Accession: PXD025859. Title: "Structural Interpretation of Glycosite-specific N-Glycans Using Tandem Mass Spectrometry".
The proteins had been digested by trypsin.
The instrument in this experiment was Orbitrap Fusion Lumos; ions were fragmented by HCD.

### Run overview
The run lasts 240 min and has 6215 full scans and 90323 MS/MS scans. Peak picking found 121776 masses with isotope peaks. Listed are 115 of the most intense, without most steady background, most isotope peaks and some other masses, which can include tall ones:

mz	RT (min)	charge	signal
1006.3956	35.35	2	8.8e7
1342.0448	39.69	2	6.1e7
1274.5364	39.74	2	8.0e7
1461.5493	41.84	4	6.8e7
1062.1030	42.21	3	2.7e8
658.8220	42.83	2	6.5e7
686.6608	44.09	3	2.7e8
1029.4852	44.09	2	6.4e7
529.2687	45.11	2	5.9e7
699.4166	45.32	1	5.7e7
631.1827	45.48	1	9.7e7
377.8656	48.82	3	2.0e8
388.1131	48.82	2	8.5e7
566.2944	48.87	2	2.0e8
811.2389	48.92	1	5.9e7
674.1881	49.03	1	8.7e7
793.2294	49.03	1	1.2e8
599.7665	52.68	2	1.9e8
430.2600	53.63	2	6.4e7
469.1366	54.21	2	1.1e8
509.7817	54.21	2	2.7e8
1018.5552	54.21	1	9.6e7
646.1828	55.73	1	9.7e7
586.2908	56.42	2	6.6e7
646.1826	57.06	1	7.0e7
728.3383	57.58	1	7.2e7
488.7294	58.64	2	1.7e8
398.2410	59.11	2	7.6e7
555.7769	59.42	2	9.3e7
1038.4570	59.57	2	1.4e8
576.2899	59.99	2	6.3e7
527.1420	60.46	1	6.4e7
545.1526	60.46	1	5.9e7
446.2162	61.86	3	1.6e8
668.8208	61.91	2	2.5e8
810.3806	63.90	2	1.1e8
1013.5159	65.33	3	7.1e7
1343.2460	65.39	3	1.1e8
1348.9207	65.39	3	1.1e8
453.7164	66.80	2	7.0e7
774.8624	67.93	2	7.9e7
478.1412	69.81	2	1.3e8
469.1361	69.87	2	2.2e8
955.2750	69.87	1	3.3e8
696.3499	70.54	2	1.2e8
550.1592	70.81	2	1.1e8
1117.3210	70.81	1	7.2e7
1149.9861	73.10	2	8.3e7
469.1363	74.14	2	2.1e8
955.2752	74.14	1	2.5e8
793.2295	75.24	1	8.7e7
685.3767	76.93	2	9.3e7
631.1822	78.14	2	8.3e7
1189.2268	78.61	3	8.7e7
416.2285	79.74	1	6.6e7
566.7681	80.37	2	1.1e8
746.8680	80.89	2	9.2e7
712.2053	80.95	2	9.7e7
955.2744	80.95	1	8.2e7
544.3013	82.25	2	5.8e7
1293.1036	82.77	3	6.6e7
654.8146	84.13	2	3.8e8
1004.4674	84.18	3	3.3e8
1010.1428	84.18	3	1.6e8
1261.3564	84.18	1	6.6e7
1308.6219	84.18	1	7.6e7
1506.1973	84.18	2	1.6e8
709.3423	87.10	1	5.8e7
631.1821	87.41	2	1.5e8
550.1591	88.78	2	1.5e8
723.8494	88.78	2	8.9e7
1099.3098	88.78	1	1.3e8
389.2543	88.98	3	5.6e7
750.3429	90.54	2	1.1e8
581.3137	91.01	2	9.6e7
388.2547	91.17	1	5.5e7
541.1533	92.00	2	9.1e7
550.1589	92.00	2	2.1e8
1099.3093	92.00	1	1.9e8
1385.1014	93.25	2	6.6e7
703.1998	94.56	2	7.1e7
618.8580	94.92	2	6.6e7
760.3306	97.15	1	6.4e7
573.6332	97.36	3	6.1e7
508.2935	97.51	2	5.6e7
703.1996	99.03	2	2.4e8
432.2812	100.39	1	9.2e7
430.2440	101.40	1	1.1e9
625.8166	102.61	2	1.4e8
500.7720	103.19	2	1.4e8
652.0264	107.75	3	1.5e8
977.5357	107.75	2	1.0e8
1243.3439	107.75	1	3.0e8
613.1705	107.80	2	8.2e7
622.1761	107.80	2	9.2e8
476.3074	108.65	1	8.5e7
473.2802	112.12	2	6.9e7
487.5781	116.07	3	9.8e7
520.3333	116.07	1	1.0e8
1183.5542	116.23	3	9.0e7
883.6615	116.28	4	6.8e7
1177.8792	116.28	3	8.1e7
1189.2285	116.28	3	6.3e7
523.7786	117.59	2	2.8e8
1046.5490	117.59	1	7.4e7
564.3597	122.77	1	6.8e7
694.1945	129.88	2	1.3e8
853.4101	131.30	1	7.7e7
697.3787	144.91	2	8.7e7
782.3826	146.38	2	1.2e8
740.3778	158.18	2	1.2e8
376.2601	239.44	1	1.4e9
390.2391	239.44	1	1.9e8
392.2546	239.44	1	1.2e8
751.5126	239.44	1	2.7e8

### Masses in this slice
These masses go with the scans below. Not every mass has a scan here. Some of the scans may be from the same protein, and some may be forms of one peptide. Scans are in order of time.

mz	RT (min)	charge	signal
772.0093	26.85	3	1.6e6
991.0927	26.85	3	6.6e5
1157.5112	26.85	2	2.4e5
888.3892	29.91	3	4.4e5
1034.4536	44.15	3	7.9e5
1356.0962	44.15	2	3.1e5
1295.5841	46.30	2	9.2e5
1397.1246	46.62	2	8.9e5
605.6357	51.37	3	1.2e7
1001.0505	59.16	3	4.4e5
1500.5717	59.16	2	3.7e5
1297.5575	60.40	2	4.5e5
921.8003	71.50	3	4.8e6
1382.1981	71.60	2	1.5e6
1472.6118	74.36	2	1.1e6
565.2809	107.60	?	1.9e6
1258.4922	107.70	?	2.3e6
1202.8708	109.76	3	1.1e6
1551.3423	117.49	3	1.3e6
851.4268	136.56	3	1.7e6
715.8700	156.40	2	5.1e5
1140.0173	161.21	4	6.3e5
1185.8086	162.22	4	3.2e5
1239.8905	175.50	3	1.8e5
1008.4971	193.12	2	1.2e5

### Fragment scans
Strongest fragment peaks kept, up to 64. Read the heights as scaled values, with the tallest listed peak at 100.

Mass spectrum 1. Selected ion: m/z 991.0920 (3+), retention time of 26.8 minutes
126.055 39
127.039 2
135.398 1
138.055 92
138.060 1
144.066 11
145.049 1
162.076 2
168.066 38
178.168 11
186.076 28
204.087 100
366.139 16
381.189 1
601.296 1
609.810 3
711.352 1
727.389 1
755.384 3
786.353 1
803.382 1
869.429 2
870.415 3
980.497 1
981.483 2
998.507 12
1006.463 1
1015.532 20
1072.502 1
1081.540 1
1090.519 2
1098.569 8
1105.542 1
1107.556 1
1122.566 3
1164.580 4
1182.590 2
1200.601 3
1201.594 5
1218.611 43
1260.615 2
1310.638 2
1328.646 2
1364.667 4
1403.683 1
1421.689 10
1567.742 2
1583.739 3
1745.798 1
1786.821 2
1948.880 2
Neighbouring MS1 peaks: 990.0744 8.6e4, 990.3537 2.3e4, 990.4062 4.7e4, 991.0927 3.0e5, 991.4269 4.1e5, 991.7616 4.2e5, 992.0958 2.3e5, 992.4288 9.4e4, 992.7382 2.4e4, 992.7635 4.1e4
Peptide: VIYQNHNK carrying about 1956 Da of N-glycan of unsettled composition
P(correct): 90%
From: Neural cell adhesion molecule L1 (L1cam, P11627)
Peak assignments: oxonium HexNAc fragment 138.055 | oxonium HexNAc fragment 144.066 | oxonium HexNAc-2H2O 168.066 | oxonium HexNAc-H2O 186.076 | oxonium HexNAc 204.087 | oxonium HexHexNAc 366.139 | y3-NH3 381.189 | b5-NH3 601.296 | Y1^2 609.810 | Y2^2 711.352 | a6 727.389 | b6 755.384 | y6-NH3 786.353 | y6 803.382 | b7 869.429 | Y0 1015.532 | Y1 1218.611 | Y1+Fuc 1364.667 | Y2 1421.689 | Y2+Fuc 1567.742 | Y3 1583.739 | Y4 1745.798

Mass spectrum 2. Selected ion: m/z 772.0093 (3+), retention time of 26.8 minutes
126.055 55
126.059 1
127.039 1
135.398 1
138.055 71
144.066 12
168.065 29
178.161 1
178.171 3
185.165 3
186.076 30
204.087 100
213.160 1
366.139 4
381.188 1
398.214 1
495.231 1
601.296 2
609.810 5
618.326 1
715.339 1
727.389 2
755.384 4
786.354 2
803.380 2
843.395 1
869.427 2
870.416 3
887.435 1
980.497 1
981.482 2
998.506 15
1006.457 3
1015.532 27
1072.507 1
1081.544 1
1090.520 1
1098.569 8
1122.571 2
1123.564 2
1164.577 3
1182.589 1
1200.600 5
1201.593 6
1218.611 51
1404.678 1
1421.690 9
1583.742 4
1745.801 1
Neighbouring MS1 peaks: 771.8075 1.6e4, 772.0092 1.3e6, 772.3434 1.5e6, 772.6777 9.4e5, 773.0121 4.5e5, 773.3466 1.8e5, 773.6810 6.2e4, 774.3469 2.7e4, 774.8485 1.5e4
Peptide: VIYQNHN(HexNAc4Hex3)K
P(correct): 90%
From: Neural cell adhesion molecule L1 (L1cam, P11627)
Peak assignments: oxonium HexNAc fragment 138.055 | oxonium HexNAc fragment 144.066 | oxonium HexNAc-2H2O 168.065 | a2 185.165 | oxonium HexNAc-H2O 186.076 | oxonium HexNAc 204.087 | b2 213.160 | oxonium HexHexNAc 366.139 | y3-NH3 381.188 | y3 398.214 | y4-NH3 495.231 | b5-NH3 601.296 | Y1^2 609.810 | b5 618.326 | a6 727.389 | b6 755.384 | y6-NH3 786.354 | y6 803.380 | b7 869.427 | Y0 1015.532 | Y1 1218.611 | Y2 1421.690 | Y3 1583.742 | Y4 1745.801

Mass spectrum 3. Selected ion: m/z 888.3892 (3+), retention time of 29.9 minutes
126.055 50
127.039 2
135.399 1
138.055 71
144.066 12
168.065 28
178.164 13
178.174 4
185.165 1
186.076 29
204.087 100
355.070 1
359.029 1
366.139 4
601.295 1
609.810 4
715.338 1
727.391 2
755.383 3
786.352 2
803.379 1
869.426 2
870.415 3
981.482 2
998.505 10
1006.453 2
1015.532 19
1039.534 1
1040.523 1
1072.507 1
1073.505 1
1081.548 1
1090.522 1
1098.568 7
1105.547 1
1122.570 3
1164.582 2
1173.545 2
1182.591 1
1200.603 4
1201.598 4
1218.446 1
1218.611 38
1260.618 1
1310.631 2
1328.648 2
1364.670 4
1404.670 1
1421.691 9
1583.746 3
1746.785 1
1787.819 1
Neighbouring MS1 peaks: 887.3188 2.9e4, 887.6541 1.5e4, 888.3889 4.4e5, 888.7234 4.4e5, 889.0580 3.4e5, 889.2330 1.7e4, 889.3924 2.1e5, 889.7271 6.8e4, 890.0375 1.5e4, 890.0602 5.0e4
Peptide: VIYQNHN(HexNAc5Hex3Fuc1)K
P(correct): 90%
From: Neural cell adhesion molecule L1 (L1cam, P11627)
Peak assignments: oxonium HexNAc fragment 138.055 | oxonium HexNAc fragment 144.066 | oxonium HexNAc-2H2O 168.065 | a2 185.165 | oxonium HexNAc-H2O 186.076 | oxonium HexNAc 204.087 | oxonium HexHexNAc 366.139 | b5-NH3 601.295 | Y1^2 609.810 | a6 727.391 | b6 755.383 | y6-NH3 786.352 | y6 803.379 | b7 869.426 | Y0 1015.532 | Y1 1218.611 | Y1+Fuc 1364.670 | Y2 1421.691 | Y3 1583.746

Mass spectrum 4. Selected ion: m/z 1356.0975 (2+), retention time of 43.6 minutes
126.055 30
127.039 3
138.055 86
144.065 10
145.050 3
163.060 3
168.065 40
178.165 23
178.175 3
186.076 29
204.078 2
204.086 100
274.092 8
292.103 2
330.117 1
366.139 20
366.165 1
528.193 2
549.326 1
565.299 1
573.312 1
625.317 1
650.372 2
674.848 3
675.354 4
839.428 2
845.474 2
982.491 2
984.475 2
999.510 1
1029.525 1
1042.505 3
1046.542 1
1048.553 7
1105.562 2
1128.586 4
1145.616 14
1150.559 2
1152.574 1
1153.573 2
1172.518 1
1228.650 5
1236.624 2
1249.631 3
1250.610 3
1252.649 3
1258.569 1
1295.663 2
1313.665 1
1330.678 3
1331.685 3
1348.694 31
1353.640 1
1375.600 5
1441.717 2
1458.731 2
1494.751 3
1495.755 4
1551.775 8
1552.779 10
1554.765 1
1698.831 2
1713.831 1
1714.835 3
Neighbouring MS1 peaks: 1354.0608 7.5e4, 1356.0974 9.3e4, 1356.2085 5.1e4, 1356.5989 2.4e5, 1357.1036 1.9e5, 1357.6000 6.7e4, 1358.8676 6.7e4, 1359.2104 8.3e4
Peptide: VPGNQTSTTLK, glycosylated (about 1566 Da of glycan, composition uncertain)
P(correct): 90%
From: Neural cell adhesion molecule L1 (L1cam, P11627)
Peak assignments: oxonium HexNAc fragment 138.055 | oxonium HexNAc fragment 144.065 | oxonium HexNAc-2H2O 168.065 | oxonium HexNAc-H2O 186.076 | oxonium HexNAc 204.086 | oxonium HexHexNAc 366.139 | oxonium Hex2HexNAc 528.193 | y5 549.326 | Y0^2 573.312 | y6 650.372 | Y1^2 674.848 | Y1^2+i 675.354 | b10-NH3 982.491 | b10 999.510 | y10-NH3 1029.525 | y10 1046.542 | Y0 1145.616 | Y1 1348.694 | Y1+Fuc 1494.751 | Y1+Fuc+i 1495.755 | Y2 1551.775 | Y2+i 1552.779 | Y3 1713.831 | Y3+i 1714.835

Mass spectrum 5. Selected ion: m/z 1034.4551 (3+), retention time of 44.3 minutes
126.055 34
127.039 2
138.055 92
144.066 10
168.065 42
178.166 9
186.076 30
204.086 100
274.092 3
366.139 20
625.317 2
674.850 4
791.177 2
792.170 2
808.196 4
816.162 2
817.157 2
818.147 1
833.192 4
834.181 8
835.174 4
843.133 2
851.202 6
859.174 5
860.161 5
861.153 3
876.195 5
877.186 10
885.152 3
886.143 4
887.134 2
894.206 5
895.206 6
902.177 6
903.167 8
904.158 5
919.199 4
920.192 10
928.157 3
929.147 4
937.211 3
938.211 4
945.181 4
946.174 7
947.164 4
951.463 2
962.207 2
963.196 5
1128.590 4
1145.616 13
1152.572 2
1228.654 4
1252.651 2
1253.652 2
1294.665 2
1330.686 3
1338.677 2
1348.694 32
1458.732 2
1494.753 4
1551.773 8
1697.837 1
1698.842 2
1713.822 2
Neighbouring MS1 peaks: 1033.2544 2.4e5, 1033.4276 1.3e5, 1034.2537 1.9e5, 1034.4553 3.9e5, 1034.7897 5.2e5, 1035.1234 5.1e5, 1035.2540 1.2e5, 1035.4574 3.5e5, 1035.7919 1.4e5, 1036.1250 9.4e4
Peptide: not identified

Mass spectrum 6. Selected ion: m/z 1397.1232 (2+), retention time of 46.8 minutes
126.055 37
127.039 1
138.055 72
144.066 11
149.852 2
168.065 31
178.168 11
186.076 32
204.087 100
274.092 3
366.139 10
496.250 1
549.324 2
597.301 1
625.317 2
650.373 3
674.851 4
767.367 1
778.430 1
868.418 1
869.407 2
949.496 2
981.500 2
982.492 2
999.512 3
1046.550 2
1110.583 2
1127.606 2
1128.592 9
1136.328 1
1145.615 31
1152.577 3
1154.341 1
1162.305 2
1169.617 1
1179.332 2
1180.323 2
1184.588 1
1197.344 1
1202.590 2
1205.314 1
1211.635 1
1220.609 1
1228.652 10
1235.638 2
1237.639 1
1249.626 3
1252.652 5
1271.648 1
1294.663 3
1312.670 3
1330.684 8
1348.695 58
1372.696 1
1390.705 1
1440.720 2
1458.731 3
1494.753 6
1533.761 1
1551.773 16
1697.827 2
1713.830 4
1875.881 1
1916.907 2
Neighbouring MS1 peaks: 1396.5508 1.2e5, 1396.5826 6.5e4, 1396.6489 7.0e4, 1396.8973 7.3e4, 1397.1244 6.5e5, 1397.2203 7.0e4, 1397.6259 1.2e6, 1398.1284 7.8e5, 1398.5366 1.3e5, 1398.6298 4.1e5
Peptide: VPGN(HexNAc5Hex3Fuc1)QTSTTLK
P(correct): 90%
From: Neural cell adhesion molecule L1 (L1cam, P11627)
Peak assignments: oxonium HexNAc fragment 138.055 | oxonium HexNAc fragment 144.066 | oxonium HexNAc-2H2O 168.065 | oxonium HexNAc-H2O 186.076 | oxonium HexNAc 204.087 | oxonium HexHexNAc 366.139 | b5 496.250 | y5 549.324 | b6 597.301 | y6 650.373 | Y1^2 674.851 | b8-H2O 767.367 | y7 778.430 | b9-H2O 868.418 | b9-NH3 869.407 | y9 949.496 | b10-H2O 981.500 | b10-NH3 982.492 | b10 999.512 | y10 1046.550 | Y0 1145.615 | Y1 1348.695 | Y1+Fuc 1494.753 | Y2 1551.773 | Y2+Fuc 1697.827 | Y3 1713.830 | Y4 1875.881

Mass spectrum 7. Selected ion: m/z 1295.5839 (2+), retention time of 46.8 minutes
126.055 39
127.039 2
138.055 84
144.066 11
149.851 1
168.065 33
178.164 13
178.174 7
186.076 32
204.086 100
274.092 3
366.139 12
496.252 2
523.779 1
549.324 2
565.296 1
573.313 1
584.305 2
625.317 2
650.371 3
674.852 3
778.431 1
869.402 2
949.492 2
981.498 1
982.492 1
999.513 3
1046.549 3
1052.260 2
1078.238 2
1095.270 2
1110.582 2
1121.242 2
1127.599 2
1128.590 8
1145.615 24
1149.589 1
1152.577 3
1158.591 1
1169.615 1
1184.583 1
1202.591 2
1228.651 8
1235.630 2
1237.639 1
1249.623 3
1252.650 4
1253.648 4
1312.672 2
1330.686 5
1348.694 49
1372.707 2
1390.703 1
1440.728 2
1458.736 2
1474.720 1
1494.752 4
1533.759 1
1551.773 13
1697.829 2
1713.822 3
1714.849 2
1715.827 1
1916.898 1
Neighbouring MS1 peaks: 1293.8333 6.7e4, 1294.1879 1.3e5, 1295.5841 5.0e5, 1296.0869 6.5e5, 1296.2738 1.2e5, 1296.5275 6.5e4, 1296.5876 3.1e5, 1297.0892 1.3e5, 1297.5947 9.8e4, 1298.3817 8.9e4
Peptide: VPGN(HexNAc4Hex3Fuc1)QTSTTLK
P(correct): 90%
From: Neural cell adhesion molecule L1 (L1cam, P11627)
Peak assignments: oxonium HexNAc fragment 138.055 | oxonium HexNAc fragment 144.066 | oxonium HexNAc-2H2O 168.065 | oxonium HexNAc-H2O 186.076 | oxonium HexNAc 204.086 | oxonium HexHexNAc 366.139 | b5 496.252 | y10^2 523.779 | y5 549.324 | Y0^2 573.313 | y6 650.371 | Y1^2 674.852 | y7 778.431 | b9-NH3 869.402 | y9 949.492 | b10-H2O 981.498 | b10-NH3 982.492 | b10 999.513 | y10 1046.549 | Y0 1145.615 | Y1 1348.694 | Y1+Fuc 1494.752 | Y2 1551.773 | Y2+Fuc 1697.829 | Y3 1713.822

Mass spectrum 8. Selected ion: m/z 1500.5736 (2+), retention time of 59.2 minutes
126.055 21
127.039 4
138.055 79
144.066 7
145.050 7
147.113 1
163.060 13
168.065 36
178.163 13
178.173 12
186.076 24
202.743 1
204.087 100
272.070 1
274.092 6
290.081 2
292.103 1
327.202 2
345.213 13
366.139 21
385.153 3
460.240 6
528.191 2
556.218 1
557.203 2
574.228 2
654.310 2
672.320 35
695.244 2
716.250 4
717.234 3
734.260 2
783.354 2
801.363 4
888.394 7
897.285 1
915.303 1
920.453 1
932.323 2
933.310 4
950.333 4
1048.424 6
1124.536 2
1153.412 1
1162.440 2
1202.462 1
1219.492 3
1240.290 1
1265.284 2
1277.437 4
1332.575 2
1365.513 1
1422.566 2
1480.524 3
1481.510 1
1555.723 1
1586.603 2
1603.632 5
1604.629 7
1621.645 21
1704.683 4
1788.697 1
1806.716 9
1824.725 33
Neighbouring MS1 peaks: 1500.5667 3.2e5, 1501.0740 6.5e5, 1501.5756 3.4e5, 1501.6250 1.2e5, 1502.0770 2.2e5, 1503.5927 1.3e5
Peptide: EC(cam)LGNC(cam)SEPDDPTK with an N-glycan of about 1378 Da, composition not settled
P(correct): 90%
From: Insulin receptor (Insr, P15208)
Peak assignments: oxonium HexNAc fragment 138.055 | oxonium HexNAc fragment 144.066 | y1 147.113 | oxonium HexNAc-2H2O 168.065 | oxonium HexNAc-H2O 186.076 | oxonium HexNAc 204.087 | b2-H2O 272.070 | b2 290.081 | y3-H2O 327.202 | y3 345.213 | oxonium HexHexNAc 366.139 | b3-H2O 385.153 | y4 460.240 | oxonium Hex2HexNAc 528.191 | b5-H2O 556.218 | b5-NH3 557.203 | b5 574.228 | y6-H2O 654.310 | y6 672.320 | b6-H2O 716.250 | b6-NH3 717.234 | b6 734.260 | y7-H2O 783.354 | y7 801.363 | y8 888.394 | b8-H2O 932.323 | b8-NH3 933.310 | b8 950.333 | y9 1048.424 | y11-NH3 1202.462 | y11 1219.492 | b11 1277.437 | y12 1332.575 | Y0 1621.645 | Y1 1824.725

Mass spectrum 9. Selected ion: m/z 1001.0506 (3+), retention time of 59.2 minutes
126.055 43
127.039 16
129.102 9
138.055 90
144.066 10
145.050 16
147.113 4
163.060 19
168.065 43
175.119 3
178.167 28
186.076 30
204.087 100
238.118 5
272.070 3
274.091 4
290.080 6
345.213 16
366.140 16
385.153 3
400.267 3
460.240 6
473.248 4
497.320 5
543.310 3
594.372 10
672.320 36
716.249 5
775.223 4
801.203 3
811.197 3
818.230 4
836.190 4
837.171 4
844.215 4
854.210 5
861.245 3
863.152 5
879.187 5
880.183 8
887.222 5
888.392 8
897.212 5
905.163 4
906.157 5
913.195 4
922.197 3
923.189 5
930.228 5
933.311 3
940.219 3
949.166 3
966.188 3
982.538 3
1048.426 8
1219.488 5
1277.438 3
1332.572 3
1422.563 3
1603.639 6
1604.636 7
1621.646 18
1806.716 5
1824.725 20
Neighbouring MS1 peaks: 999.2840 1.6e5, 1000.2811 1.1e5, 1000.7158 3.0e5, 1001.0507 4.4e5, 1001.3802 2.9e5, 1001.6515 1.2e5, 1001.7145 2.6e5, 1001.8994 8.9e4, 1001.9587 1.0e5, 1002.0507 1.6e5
Peptide: EC(cam)LGNC(cam)SEPDDPTK with an N-glycan of about 1378 Da, composition not settled, taking the precursor as the M+1 isotope peak
P(correct): 90%
From: Insulin receptor (Insr, P15208)
Peak assignments: y1-H2O 129.102 | oxonium HexNAc fragment 138.055 | oxonium HexNAc fragment 144.066 | y1 147.113 | oxonium HexNAc-2H2O 168.065 | oxonium HexNAc-H2O 186.076 | oxonium HexNAc 204.087 | b2-H2O 272.070 | b2 290.080 | y3 345.213 | oxonium HexHexNAc 366.140 | b3-H2O 385.153 | y4 460.240 | y6 672.320 | b6-H2O 716.249 | y8 888.392 | b8-NH3 933.311 | y9 1048.426 | y11 1219.488 | b11 1277.438 | y12 1332.572 | Y0 1621.646 | Y1 1824.725

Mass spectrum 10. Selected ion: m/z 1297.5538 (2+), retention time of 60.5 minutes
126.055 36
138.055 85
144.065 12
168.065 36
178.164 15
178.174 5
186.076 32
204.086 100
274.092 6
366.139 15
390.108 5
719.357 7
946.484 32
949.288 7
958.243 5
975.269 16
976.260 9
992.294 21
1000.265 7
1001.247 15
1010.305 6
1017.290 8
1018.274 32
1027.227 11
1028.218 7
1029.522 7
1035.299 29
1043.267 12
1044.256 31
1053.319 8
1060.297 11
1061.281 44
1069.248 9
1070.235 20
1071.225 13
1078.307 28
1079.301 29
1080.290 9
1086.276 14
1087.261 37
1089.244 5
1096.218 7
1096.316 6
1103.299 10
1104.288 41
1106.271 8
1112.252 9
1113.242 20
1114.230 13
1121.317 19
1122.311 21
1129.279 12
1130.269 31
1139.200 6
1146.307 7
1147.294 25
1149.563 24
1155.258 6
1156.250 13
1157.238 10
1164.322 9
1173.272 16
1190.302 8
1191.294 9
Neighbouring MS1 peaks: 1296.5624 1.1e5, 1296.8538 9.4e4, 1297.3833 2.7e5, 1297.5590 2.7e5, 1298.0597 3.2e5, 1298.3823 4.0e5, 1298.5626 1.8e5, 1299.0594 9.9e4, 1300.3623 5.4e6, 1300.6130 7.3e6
Peptide: unknown

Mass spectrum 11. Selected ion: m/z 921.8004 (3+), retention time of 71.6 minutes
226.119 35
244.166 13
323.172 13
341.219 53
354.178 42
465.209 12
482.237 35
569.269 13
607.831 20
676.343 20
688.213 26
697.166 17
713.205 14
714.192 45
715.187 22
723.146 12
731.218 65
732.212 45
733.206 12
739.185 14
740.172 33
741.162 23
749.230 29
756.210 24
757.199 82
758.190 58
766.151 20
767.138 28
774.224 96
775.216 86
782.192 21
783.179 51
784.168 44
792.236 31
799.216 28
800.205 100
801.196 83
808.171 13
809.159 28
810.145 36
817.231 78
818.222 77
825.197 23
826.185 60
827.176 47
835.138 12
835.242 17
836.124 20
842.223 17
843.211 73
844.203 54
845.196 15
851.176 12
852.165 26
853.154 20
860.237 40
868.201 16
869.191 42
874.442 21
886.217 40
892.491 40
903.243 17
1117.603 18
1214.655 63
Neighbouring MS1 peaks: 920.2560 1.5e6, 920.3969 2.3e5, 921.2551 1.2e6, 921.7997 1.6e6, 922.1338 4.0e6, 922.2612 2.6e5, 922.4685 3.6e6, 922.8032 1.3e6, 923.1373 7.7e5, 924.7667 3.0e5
Peptide: GSGVAQSPQQQPQQQPPQPQQPTPPK
P(correct): 60%
From: Phosphofurin acidic cluster sorting protein 1 (Pacs1, Q8K212), if the peptide is right
Peak assignments: y2 244.166 | y3 341.219 | b5-H2O 354.178 | b6-H2O 482.237 | b7-H2O 569.269 | y11^2 607.831 | y8 892.491 | y10 1117.603 | y11 1214.655

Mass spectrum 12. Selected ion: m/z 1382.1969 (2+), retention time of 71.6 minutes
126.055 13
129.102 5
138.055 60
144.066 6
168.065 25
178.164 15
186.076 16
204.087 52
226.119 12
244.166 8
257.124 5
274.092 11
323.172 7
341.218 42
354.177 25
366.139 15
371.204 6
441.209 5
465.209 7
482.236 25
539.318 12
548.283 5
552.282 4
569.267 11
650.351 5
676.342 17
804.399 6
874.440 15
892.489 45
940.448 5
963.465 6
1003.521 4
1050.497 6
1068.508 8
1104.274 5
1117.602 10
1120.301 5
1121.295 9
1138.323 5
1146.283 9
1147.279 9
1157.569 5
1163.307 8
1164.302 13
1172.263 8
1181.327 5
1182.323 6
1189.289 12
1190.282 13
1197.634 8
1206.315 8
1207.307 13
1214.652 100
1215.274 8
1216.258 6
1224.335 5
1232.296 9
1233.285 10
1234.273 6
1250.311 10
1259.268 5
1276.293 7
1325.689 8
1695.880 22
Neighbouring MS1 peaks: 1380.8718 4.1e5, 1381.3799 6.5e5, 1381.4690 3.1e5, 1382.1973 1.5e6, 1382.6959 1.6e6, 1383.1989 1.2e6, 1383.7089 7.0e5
Peptide: GSGVAQSPQQQPQQQPPQPQQPTPPK
P(correct): 90%
From: Phosphofurin acidic cluster sorting protein 1 (Pacs1, Q8K212)
Peak assignments: y1-H2O 129.102 | internal PQ 226.119 | y2 244.166 | internal QQ 257.124 | internal QPP 323.172 | y3 341.218 | b5-H2O 354.177 | internal QSPQ 441.209 | b6-H2O 482.236 | y5 539.318 | internal PPQPQ 548.283 | internal PQQPT 552.282 | b7-H2O 569.267 | y6-NH3 650.351 | internal PQQQPP 676.342 | y8 892.489 | b10 940.448 | y9-NH3 1003.521 | b11-H2O 1050.497 | b11 1068.508 | y10 1117.602 | y11-NH3 1197.634 | y11 1214.652 | y12-NH3 1325.689 | y15 1695.880

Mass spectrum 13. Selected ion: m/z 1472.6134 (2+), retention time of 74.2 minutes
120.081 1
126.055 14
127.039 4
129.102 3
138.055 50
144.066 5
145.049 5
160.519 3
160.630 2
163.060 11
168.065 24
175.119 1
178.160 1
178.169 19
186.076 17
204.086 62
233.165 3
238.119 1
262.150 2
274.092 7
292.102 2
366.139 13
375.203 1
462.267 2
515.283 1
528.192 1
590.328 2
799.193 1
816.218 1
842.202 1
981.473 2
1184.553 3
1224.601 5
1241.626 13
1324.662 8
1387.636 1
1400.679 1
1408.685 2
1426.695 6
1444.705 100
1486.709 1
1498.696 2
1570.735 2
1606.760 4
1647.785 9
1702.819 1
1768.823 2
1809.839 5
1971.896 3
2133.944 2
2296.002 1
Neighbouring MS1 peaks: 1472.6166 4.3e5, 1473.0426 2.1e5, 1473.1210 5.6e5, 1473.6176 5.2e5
Peptide: FINYNQTVSR, glycosylated (about 1703 Da of glycan, composition uncertain)
P(correct): 90%
From: ER membrane protein complex subunit 1 (Emc1, Q8C7X2)
Peak assignments: immonium F 120.081 | oxonium HexNAc fragment 138.055 | oxonium HexNAc fragment 144.066 | oxonium HexNAc-2H2O 168.065 | y1 175.119 | oxonium HexNAc-H2O 186.076 | oxonium HexNAc 204.086 | a2 233.165 | y2 262.150 | oxonium HexHexNAc 366.139 | b3 375.203 | y4 462.267 | oxonium Hex2HexNAc 528.192 | y5 590.328 | y8 981.473 | Y0 1241.626 | Y1 1444.705 | Y2 1647.785 | Y3 1809.839 | Y4 1971.896 | Y5 2133.944

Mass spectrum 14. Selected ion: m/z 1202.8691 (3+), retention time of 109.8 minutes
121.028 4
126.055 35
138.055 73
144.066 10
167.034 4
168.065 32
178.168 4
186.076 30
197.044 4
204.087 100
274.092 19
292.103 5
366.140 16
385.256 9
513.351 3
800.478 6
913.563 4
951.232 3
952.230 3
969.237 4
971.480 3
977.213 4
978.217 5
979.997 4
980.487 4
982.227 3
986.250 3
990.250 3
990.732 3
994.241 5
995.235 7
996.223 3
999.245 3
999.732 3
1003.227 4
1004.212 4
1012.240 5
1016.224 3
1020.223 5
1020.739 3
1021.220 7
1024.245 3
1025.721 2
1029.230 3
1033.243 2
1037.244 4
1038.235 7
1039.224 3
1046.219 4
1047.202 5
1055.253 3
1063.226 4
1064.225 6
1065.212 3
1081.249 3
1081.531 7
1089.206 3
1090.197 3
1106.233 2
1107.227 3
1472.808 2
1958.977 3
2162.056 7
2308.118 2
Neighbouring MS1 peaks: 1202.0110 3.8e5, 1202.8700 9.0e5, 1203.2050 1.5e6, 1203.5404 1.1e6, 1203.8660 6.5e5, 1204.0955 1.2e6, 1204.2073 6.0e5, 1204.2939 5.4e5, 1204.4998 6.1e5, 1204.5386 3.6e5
Peptide: GEGNETNNMVITWKPLR, glycosylated (about 1648 Da of glycan, composition uncertain)
P(correct): 90%
From: Neural cell adhesion molecule L1 (L1cam, P11627)
Peak assignments: oxonium HexNAc fragment 138.055 | oxonium HexNAc fragment 144.066 | oxonium HexNAc-2H2O 168.065 | oxonium HexNAc-H2O 186.076 | oxonium HexNAc 204.087 | oxonium HexHexNAc 366.140 | y3 385.256 | y4 513.351 | y6 800.478 | y7 913.563 | Y0^2 979.997 | Y1^2 1081.531 | y12 1472.808 | Y0 1958.977 | Y1 2162.056 | Y1+Fuc 2308.118

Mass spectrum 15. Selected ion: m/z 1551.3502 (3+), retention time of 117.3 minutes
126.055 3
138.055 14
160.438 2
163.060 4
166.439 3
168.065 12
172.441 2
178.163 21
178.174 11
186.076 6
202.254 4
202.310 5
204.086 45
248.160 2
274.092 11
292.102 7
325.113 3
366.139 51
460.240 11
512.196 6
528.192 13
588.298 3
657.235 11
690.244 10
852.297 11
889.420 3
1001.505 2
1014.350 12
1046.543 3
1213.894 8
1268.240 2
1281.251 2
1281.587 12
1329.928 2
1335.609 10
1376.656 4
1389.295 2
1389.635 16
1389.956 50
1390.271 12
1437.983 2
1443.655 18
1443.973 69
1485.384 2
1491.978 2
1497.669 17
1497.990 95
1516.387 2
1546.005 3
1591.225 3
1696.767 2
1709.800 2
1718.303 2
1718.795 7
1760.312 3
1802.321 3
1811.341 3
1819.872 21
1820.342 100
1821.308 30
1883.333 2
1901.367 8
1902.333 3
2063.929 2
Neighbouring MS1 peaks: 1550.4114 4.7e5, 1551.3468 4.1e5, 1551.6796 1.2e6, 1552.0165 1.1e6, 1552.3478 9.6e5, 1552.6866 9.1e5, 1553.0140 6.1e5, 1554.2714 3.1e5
Peptide: VSPDHQPQPQYVSYNQSSYTQWNLQPDTK carrying about 1216 Da of N-glycan of unsettled composition
P(correct): 90%
From: Neural cell adhesion molecule L1 (L1cam, P11627)
Peak assignments: oxonium HexNAc fragment 138.055 | oxonium HexNAc-2H2O 168.065 | oxonium HexNAc-H2O 186.076 | oxonium HexNAc 204.086 | y2 248.160 | oxonium HexHexNAc 366.139 | y4 460.240 | oxonium Hex2HexNAc 528.192 | y5 588.298 | b8 889.420 | y8 1001.505 | Y2^3 1281.251 | b12 1376.656 | Y4^3 1389.295 | Y0^2 1718.303 | Y0^2+i 1718.795

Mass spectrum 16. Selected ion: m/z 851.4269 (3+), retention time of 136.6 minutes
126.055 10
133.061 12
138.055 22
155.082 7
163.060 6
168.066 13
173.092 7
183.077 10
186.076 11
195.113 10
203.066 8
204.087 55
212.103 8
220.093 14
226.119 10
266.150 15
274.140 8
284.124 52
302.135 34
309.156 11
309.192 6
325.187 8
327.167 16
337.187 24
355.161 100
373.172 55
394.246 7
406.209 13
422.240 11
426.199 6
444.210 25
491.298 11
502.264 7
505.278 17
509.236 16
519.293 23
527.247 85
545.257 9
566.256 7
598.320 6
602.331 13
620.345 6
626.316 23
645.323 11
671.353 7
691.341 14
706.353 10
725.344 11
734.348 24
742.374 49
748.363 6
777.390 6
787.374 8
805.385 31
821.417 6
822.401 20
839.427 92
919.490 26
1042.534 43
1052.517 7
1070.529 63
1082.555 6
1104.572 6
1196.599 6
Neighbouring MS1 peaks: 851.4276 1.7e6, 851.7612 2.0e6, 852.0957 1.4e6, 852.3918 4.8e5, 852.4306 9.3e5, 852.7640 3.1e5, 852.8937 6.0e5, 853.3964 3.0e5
Peptide: MAAY(ph)KLVLIRHGESAWNLENR as its M+1 isotope
P(correct): 20%
Not ruled out: MAAYKLVLIRHGES(ph)AWNLENR as its M+1 isotope, probability 20%
From: Phosphoglycerate mutase 1 (Pgam1, Q9DBJ1), if the peptide is right
Peak assignments (best match): y4^2 266.150 | b10^2 620.345 | y5 645.323 | y14-NH3^2 839.427

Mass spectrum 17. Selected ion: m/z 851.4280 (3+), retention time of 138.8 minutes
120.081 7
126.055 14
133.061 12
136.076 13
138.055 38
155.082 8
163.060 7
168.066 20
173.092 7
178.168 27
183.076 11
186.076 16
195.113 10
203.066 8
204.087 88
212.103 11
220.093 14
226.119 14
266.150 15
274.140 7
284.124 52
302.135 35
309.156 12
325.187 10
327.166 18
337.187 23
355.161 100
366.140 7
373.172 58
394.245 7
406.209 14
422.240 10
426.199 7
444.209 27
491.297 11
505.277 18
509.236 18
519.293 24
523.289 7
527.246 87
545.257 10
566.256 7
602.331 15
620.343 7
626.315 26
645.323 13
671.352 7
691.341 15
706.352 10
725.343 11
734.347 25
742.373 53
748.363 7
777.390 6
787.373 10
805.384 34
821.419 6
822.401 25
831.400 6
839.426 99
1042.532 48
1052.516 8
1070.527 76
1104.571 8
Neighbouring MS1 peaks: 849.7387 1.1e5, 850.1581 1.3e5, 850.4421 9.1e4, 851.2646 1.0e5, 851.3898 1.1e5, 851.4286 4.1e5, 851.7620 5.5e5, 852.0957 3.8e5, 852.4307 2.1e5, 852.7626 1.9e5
Peptide: MAAY(ph)KLVLIRHGESAWNLENR as its M+1 isotope
P(correct): 25%
Not ruled out: MAAYKLVLIRHGES(ph)AWNLENR as its M+1 isotope, probability 20%
From: Phosphoglycerate mutase 1 (Pgam1, Q9DBJ1), if the peptide is right
Peak assignments (best match): immonium Y 136.076 | y4^2 266.150 | b10^2 620.343 | y5 645.323 | y6 831.400 | y14-NH3^2 839.426

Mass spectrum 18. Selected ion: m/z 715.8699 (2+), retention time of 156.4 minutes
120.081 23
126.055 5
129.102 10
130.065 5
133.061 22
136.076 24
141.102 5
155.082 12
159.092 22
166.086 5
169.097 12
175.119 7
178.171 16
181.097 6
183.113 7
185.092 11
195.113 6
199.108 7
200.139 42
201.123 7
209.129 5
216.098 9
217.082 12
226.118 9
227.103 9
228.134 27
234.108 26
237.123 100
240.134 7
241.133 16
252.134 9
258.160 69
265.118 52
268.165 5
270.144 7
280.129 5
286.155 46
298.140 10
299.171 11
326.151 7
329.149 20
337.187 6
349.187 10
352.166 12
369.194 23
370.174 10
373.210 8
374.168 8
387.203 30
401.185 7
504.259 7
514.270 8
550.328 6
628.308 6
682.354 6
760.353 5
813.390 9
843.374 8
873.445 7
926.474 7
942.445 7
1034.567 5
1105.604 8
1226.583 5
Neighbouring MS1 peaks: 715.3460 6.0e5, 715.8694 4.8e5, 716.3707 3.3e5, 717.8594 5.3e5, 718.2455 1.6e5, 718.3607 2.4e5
Peptide: NIANPTAMLLSATN
P(correct): 99%
From: Isocitrate dehydrogenase [NAD] subunit, mitochondrial (Idh3b, Q91VA7)
Peak assignments: y1 133.061 | a2 200.139 | y2-H2O 216.098 | y2-NH3 217.082 | b2 228.134 | y2 234.108 | b3 299.171 | y4-H2O 374.168 | b7 682.354 | b8 813.390 | b9 926.474

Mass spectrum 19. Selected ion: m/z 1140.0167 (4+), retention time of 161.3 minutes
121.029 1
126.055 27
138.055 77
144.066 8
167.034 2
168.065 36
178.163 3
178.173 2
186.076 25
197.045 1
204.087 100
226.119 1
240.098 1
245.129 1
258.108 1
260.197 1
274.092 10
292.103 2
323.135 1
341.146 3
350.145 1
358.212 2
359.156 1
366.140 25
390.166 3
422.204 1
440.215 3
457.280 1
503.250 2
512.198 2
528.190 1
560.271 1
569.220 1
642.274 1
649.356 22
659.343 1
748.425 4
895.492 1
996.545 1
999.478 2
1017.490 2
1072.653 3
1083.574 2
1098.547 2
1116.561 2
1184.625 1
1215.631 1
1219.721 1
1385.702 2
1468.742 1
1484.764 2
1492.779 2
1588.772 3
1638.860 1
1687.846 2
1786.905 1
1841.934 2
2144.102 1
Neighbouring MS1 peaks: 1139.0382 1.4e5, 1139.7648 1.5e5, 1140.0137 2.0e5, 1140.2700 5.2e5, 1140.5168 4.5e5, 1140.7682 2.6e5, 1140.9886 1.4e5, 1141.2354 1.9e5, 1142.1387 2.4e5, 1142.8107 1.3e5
Peptide: no confident match

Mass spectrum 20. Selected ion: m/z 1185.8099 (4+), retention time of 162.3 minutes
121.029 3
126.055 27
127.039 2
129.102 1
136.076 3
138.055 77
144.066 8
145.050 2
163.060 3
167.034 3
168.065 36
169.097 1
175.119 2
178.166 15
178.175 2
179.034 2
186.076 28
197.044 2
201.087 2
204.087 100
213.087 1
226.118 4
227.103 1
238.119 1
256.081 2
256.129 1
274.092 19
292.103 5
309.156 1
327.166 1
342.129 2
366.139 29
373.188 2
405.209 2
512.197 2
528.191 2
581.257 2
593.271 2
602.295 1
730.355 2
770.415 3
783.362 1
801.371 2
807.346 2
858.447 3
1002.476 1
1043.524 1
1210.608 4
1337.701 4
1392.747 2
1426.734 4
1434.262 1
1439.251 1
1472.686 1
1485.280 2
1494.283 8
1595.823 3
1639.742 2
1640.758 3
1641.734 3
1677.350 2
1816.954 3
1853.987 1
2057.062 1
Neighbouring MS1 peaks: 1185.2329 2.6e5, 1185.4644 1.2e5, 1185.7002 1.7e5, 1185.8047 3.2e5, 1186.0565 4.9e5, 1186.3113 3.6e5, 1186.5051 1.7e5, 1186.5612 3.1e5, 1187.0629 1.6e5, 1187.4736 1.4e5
Peptide: none found

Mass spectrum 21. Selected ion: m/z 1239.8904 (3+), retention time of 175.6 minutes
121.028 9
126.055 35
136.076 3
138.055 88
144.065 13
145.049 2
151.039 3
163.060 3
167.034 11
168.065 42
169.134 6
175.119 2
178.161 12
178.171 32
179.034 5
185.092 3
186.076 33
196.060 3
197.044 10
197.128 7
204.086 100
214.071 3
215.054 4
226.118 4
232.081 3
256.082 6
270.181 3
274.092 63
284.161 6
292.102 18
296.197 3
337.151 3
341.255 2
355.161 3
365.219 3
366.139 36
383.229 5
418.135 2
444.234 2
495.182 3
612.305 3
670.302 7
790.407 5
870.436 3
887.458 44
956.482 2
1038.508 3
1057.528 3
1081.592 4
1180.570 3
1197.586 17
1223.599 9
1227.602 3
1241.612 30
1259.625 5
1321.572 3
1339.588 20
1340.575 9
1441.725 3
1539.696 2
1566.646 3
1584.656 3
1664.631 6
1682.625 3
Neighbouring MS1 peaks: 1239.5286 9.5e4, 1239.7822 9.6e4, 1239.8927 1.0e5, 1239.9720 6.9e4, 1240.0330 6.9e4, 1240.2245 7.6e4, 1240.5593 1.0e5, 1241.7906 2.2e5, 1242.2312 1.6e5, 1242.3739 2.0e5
Peptide: VGLVEDS(ph)PSTAGDGDDSPVVSLTVPSTS(ph)PPSSSGLSR as its M+1 isotope
P(correct): 65%
Not ruled out: VGLVEDSPSTAGDGDDS(ph)PVVSLTVPSTS(ph)PPSSSGLSR as its M+1 isotope, probability 5%; VGLVEDSPS(ph)TAGDGDDSPVVSLTVPSTS(ph)PPSSSGLSR as its M+1 isotope, probability 5%
From: Phosphofurin acidic cluster sorting protein 1 (Pacs1, Q8K212), if the peptide is right
Peak assignments (best match): y1 175.119 | b3 270.181 | y9^2 444.234 | y13^2 670.302 | y8 790.407 | y9-NH3 870.436 | y9 887.458 | y10-H3PO4 956.482 | b11-H3PO4 1038.508 | y11-H3PO4 1057.528 | y13-H3PO4 1241.612 | y13-H2O 1321.572 | y13 1339.588 | y15-H3PO4 1441.725 | y15 1539.696 | b17-H3PO4 1584.656 | b17-H2O 1664.631 | b17 1682.625

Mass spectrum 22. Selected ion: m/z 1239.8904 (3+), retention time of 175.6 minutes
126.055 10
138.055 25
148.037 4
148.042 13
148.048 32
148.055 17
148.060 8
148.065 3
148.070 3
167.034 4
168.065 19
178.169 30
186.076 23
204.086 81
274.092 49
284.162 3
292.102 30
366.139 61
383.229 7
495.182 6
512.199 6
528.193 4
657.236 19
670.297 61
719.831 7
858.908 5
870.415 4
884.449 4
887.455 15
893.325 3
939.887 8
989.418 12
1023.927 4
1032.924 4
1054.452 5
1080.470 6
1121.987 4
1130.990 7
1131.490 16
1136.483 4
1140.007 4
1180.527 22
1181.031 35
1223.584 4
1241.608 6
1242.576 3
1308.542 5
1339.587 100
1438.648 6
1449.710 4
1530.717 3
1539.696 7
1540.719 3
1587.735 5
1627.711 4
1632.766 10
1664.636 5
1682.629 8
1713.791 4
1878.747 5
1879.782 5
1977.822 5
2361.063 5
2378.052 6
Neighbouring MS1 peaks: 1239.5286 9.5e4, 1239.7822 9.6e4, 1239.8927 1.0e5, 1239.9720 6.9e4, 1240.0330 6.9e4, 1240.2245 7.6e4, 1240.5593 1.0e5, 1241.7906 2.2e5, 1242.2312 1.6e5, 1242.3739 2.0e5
Peptide: VGLVEDS(ph)PSTAGDGDDSPVVSLTVPSTS(ph)PPSSSGLSR as its M+1 isotope
P(correct): 75%
Not ruled out: VGLVEDSPS(ph)TAGDGDDSPVVSLTVPSTS(ph)PPSSSGLSR as its M+1 isotope, probability 10%
From: Phosphofurin acidic cluster sorting protein 1 (Pacs1, Q8K212)
Peak assignments (best match): internal SPV 284.162 | internal SPVV 383.229 | y13^2 670.297 | y14^2 719.831 | y17^2 870.415 | y9 887.455 | y10 1054.452 | b11 1136.483 | y13-H3PO4 1241.608 | b13 1308.542 | y13 1339.587 | y14 1438.648 | y15 1539.696 | b17-H2O 1664.636 | b17 1682.629 | b19 1878.747 | b20 1977.822 | b24 2378.052

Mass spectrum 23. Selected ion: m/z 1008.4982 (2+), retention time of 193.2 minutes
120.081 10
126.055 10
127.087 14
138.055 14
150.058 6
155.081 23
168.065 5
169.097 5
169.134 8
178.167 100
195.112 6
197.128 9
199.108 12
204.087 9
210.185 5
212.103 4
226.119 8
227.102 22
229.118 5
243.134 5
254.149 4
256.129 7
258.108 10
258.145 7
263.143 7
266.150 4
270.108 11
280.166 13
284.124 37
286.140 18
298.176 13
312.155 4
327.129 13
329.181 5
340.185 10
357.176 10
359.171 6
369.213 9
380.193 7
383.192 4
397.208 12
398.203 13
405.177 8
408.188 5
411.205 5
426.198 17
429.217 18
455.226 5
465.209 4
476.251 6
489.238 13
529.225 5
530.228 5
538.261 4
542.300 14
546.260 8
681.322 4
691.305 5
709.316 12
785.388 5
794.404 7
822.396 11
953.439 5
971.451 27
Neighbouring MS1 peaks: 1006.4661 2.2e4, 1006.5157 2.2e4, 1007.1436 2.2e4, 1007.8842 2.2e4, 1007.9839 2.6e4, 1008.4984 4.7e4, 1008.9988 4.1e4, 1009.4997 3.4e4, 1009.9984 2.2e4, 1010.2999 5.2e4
Peptide: VEGAFPVTMLPGDGVGPELM
P(correct): 90%
From: Isocitrate dehydrogenase [NAD] subunit, mitochondrial (Idh3b, Q91VA7)
Peak assignments: immonium F 120.081 | y1 150.058 | b2 229.118 | a3 258.145 | y2 263.143 | b3 286.140 | a4 329.181 | b4 357.176 | y4 489.238 | y5 546.260 | y10-H2O 953.439 | y10 971.451

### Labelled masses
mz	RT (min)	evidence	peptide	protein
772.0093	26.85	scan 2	VIYQNHN(HexNAc4Hex3)K	L1cam
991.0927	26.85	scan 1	VIYQNHNK with an N-glycan of about 1956 Da, composition not settled	L1cam
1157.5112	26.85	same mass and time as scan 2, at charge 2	VIYQNHN(HexNAc4Hex3)K	L1cam
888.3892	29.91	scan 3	VIYQNHN(HexNAc5Hex3Fuc1)K	L1cam
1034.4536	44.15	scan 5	unknown	-
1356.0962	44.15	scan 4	VPGNQTSTTLK, glycosylated (about 1566 Da of glycan, composition uncertain)	L1cam
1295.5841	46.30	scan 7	VPGN(HexNAc4Hex3Fuc1)QTSTTLK	L1cam
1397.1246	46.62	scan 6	VPGN(HexNAc5Hex3Fuc1)QTSTTLK	L1cam
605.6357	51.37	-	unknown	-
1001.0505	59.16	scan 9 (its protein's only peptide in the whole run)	EC(cam)LGNC(cam)SEPDDPTK plus an N-glycan near 1378 Da; its composition is open, taking the precursor as the M+1 isotope peak	Insr (rests on one peptide)
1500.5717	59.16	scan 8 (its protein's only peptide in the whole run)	EC(cam)LGNC(cam)SEPDDPTK plus an N-glycan near 1378 Da; its composition is open	Insr (rests on one peptide)
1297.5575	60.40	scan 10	unknown	-
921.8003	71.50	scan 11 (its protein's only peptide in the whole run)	GSGVAQSPQQQPQQQPPQPQQPTPPK (uncertain)	Pacs1, if the peptide is right (rests on one peptide)
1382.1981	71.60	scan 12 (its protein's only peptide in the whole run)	GSGVAQSPQQQPQQQPPQPQQPTPPK	Pacs1 (rests on one peptide)
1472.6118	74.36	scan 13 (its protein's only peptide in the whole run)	FINYNQTVSR with an N-glycan of about 1703 Da, composition not settled	Emc1 (rests on one peptide)
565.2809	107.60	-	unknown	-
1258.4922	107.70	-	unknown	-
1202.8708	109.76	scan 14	GEGNETNNMVITWKPLR carrying about 1648 Da of N-glycan of unsettled composition	L1cam
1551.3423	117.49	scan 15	VSPDHQPQPQYVSYNQSSYTQWNLQPDTK, glycosylated (about 1216 Da of glycan, composition uncertain)	L1cam
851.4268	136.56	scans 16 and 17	MAAY(ph)KLVLIRHGESAWNLENR as its M+1 isotope (only a guess)	Pgam1, if the peptide is right
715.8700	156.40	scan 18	NIANPTAMLLSATN	Idh3b
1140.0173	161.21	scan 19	unknown	-
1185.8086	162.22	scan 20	unknown	-
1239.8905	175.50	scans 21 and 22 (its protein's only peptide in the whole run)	VGLVEDS(ph)PSTAGDGDDSPVVSLTVPSTS(ph)PPSSSGLSR as its M+1 isotope (site uncertain)	Pacs1 (rests on one peptide)
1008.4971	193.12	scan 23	VEGAFPVTMLPGDGVGPELM	Idh3b

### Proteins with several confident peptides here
- Scans 1, 2, 3, 4, 6, 7, 14 and 15: 4 peptides of Neural cell adhesion molecule L1 (L1cam, P11627). These scans cover residues 287-294, 667-677, 722-738 and 1059-1087 of its 1260 residues.
- Scans 12 and 22: 2 peptides of Phosphofurin acidic cluster sorting protein 1 (Pacs1, Q8K212). These scans cover residues 22-47 and 752-788 of its 961 residues. Scans 11 and 21 may belong here too.
- Scans 18 and 23: 2 peptides of Isocitrate dehydrogenase [NAD] subunit, mitochondrial (Idh3b, Q91VA7). These scans cover residues 44-63 and 317-330 of its 384 residues.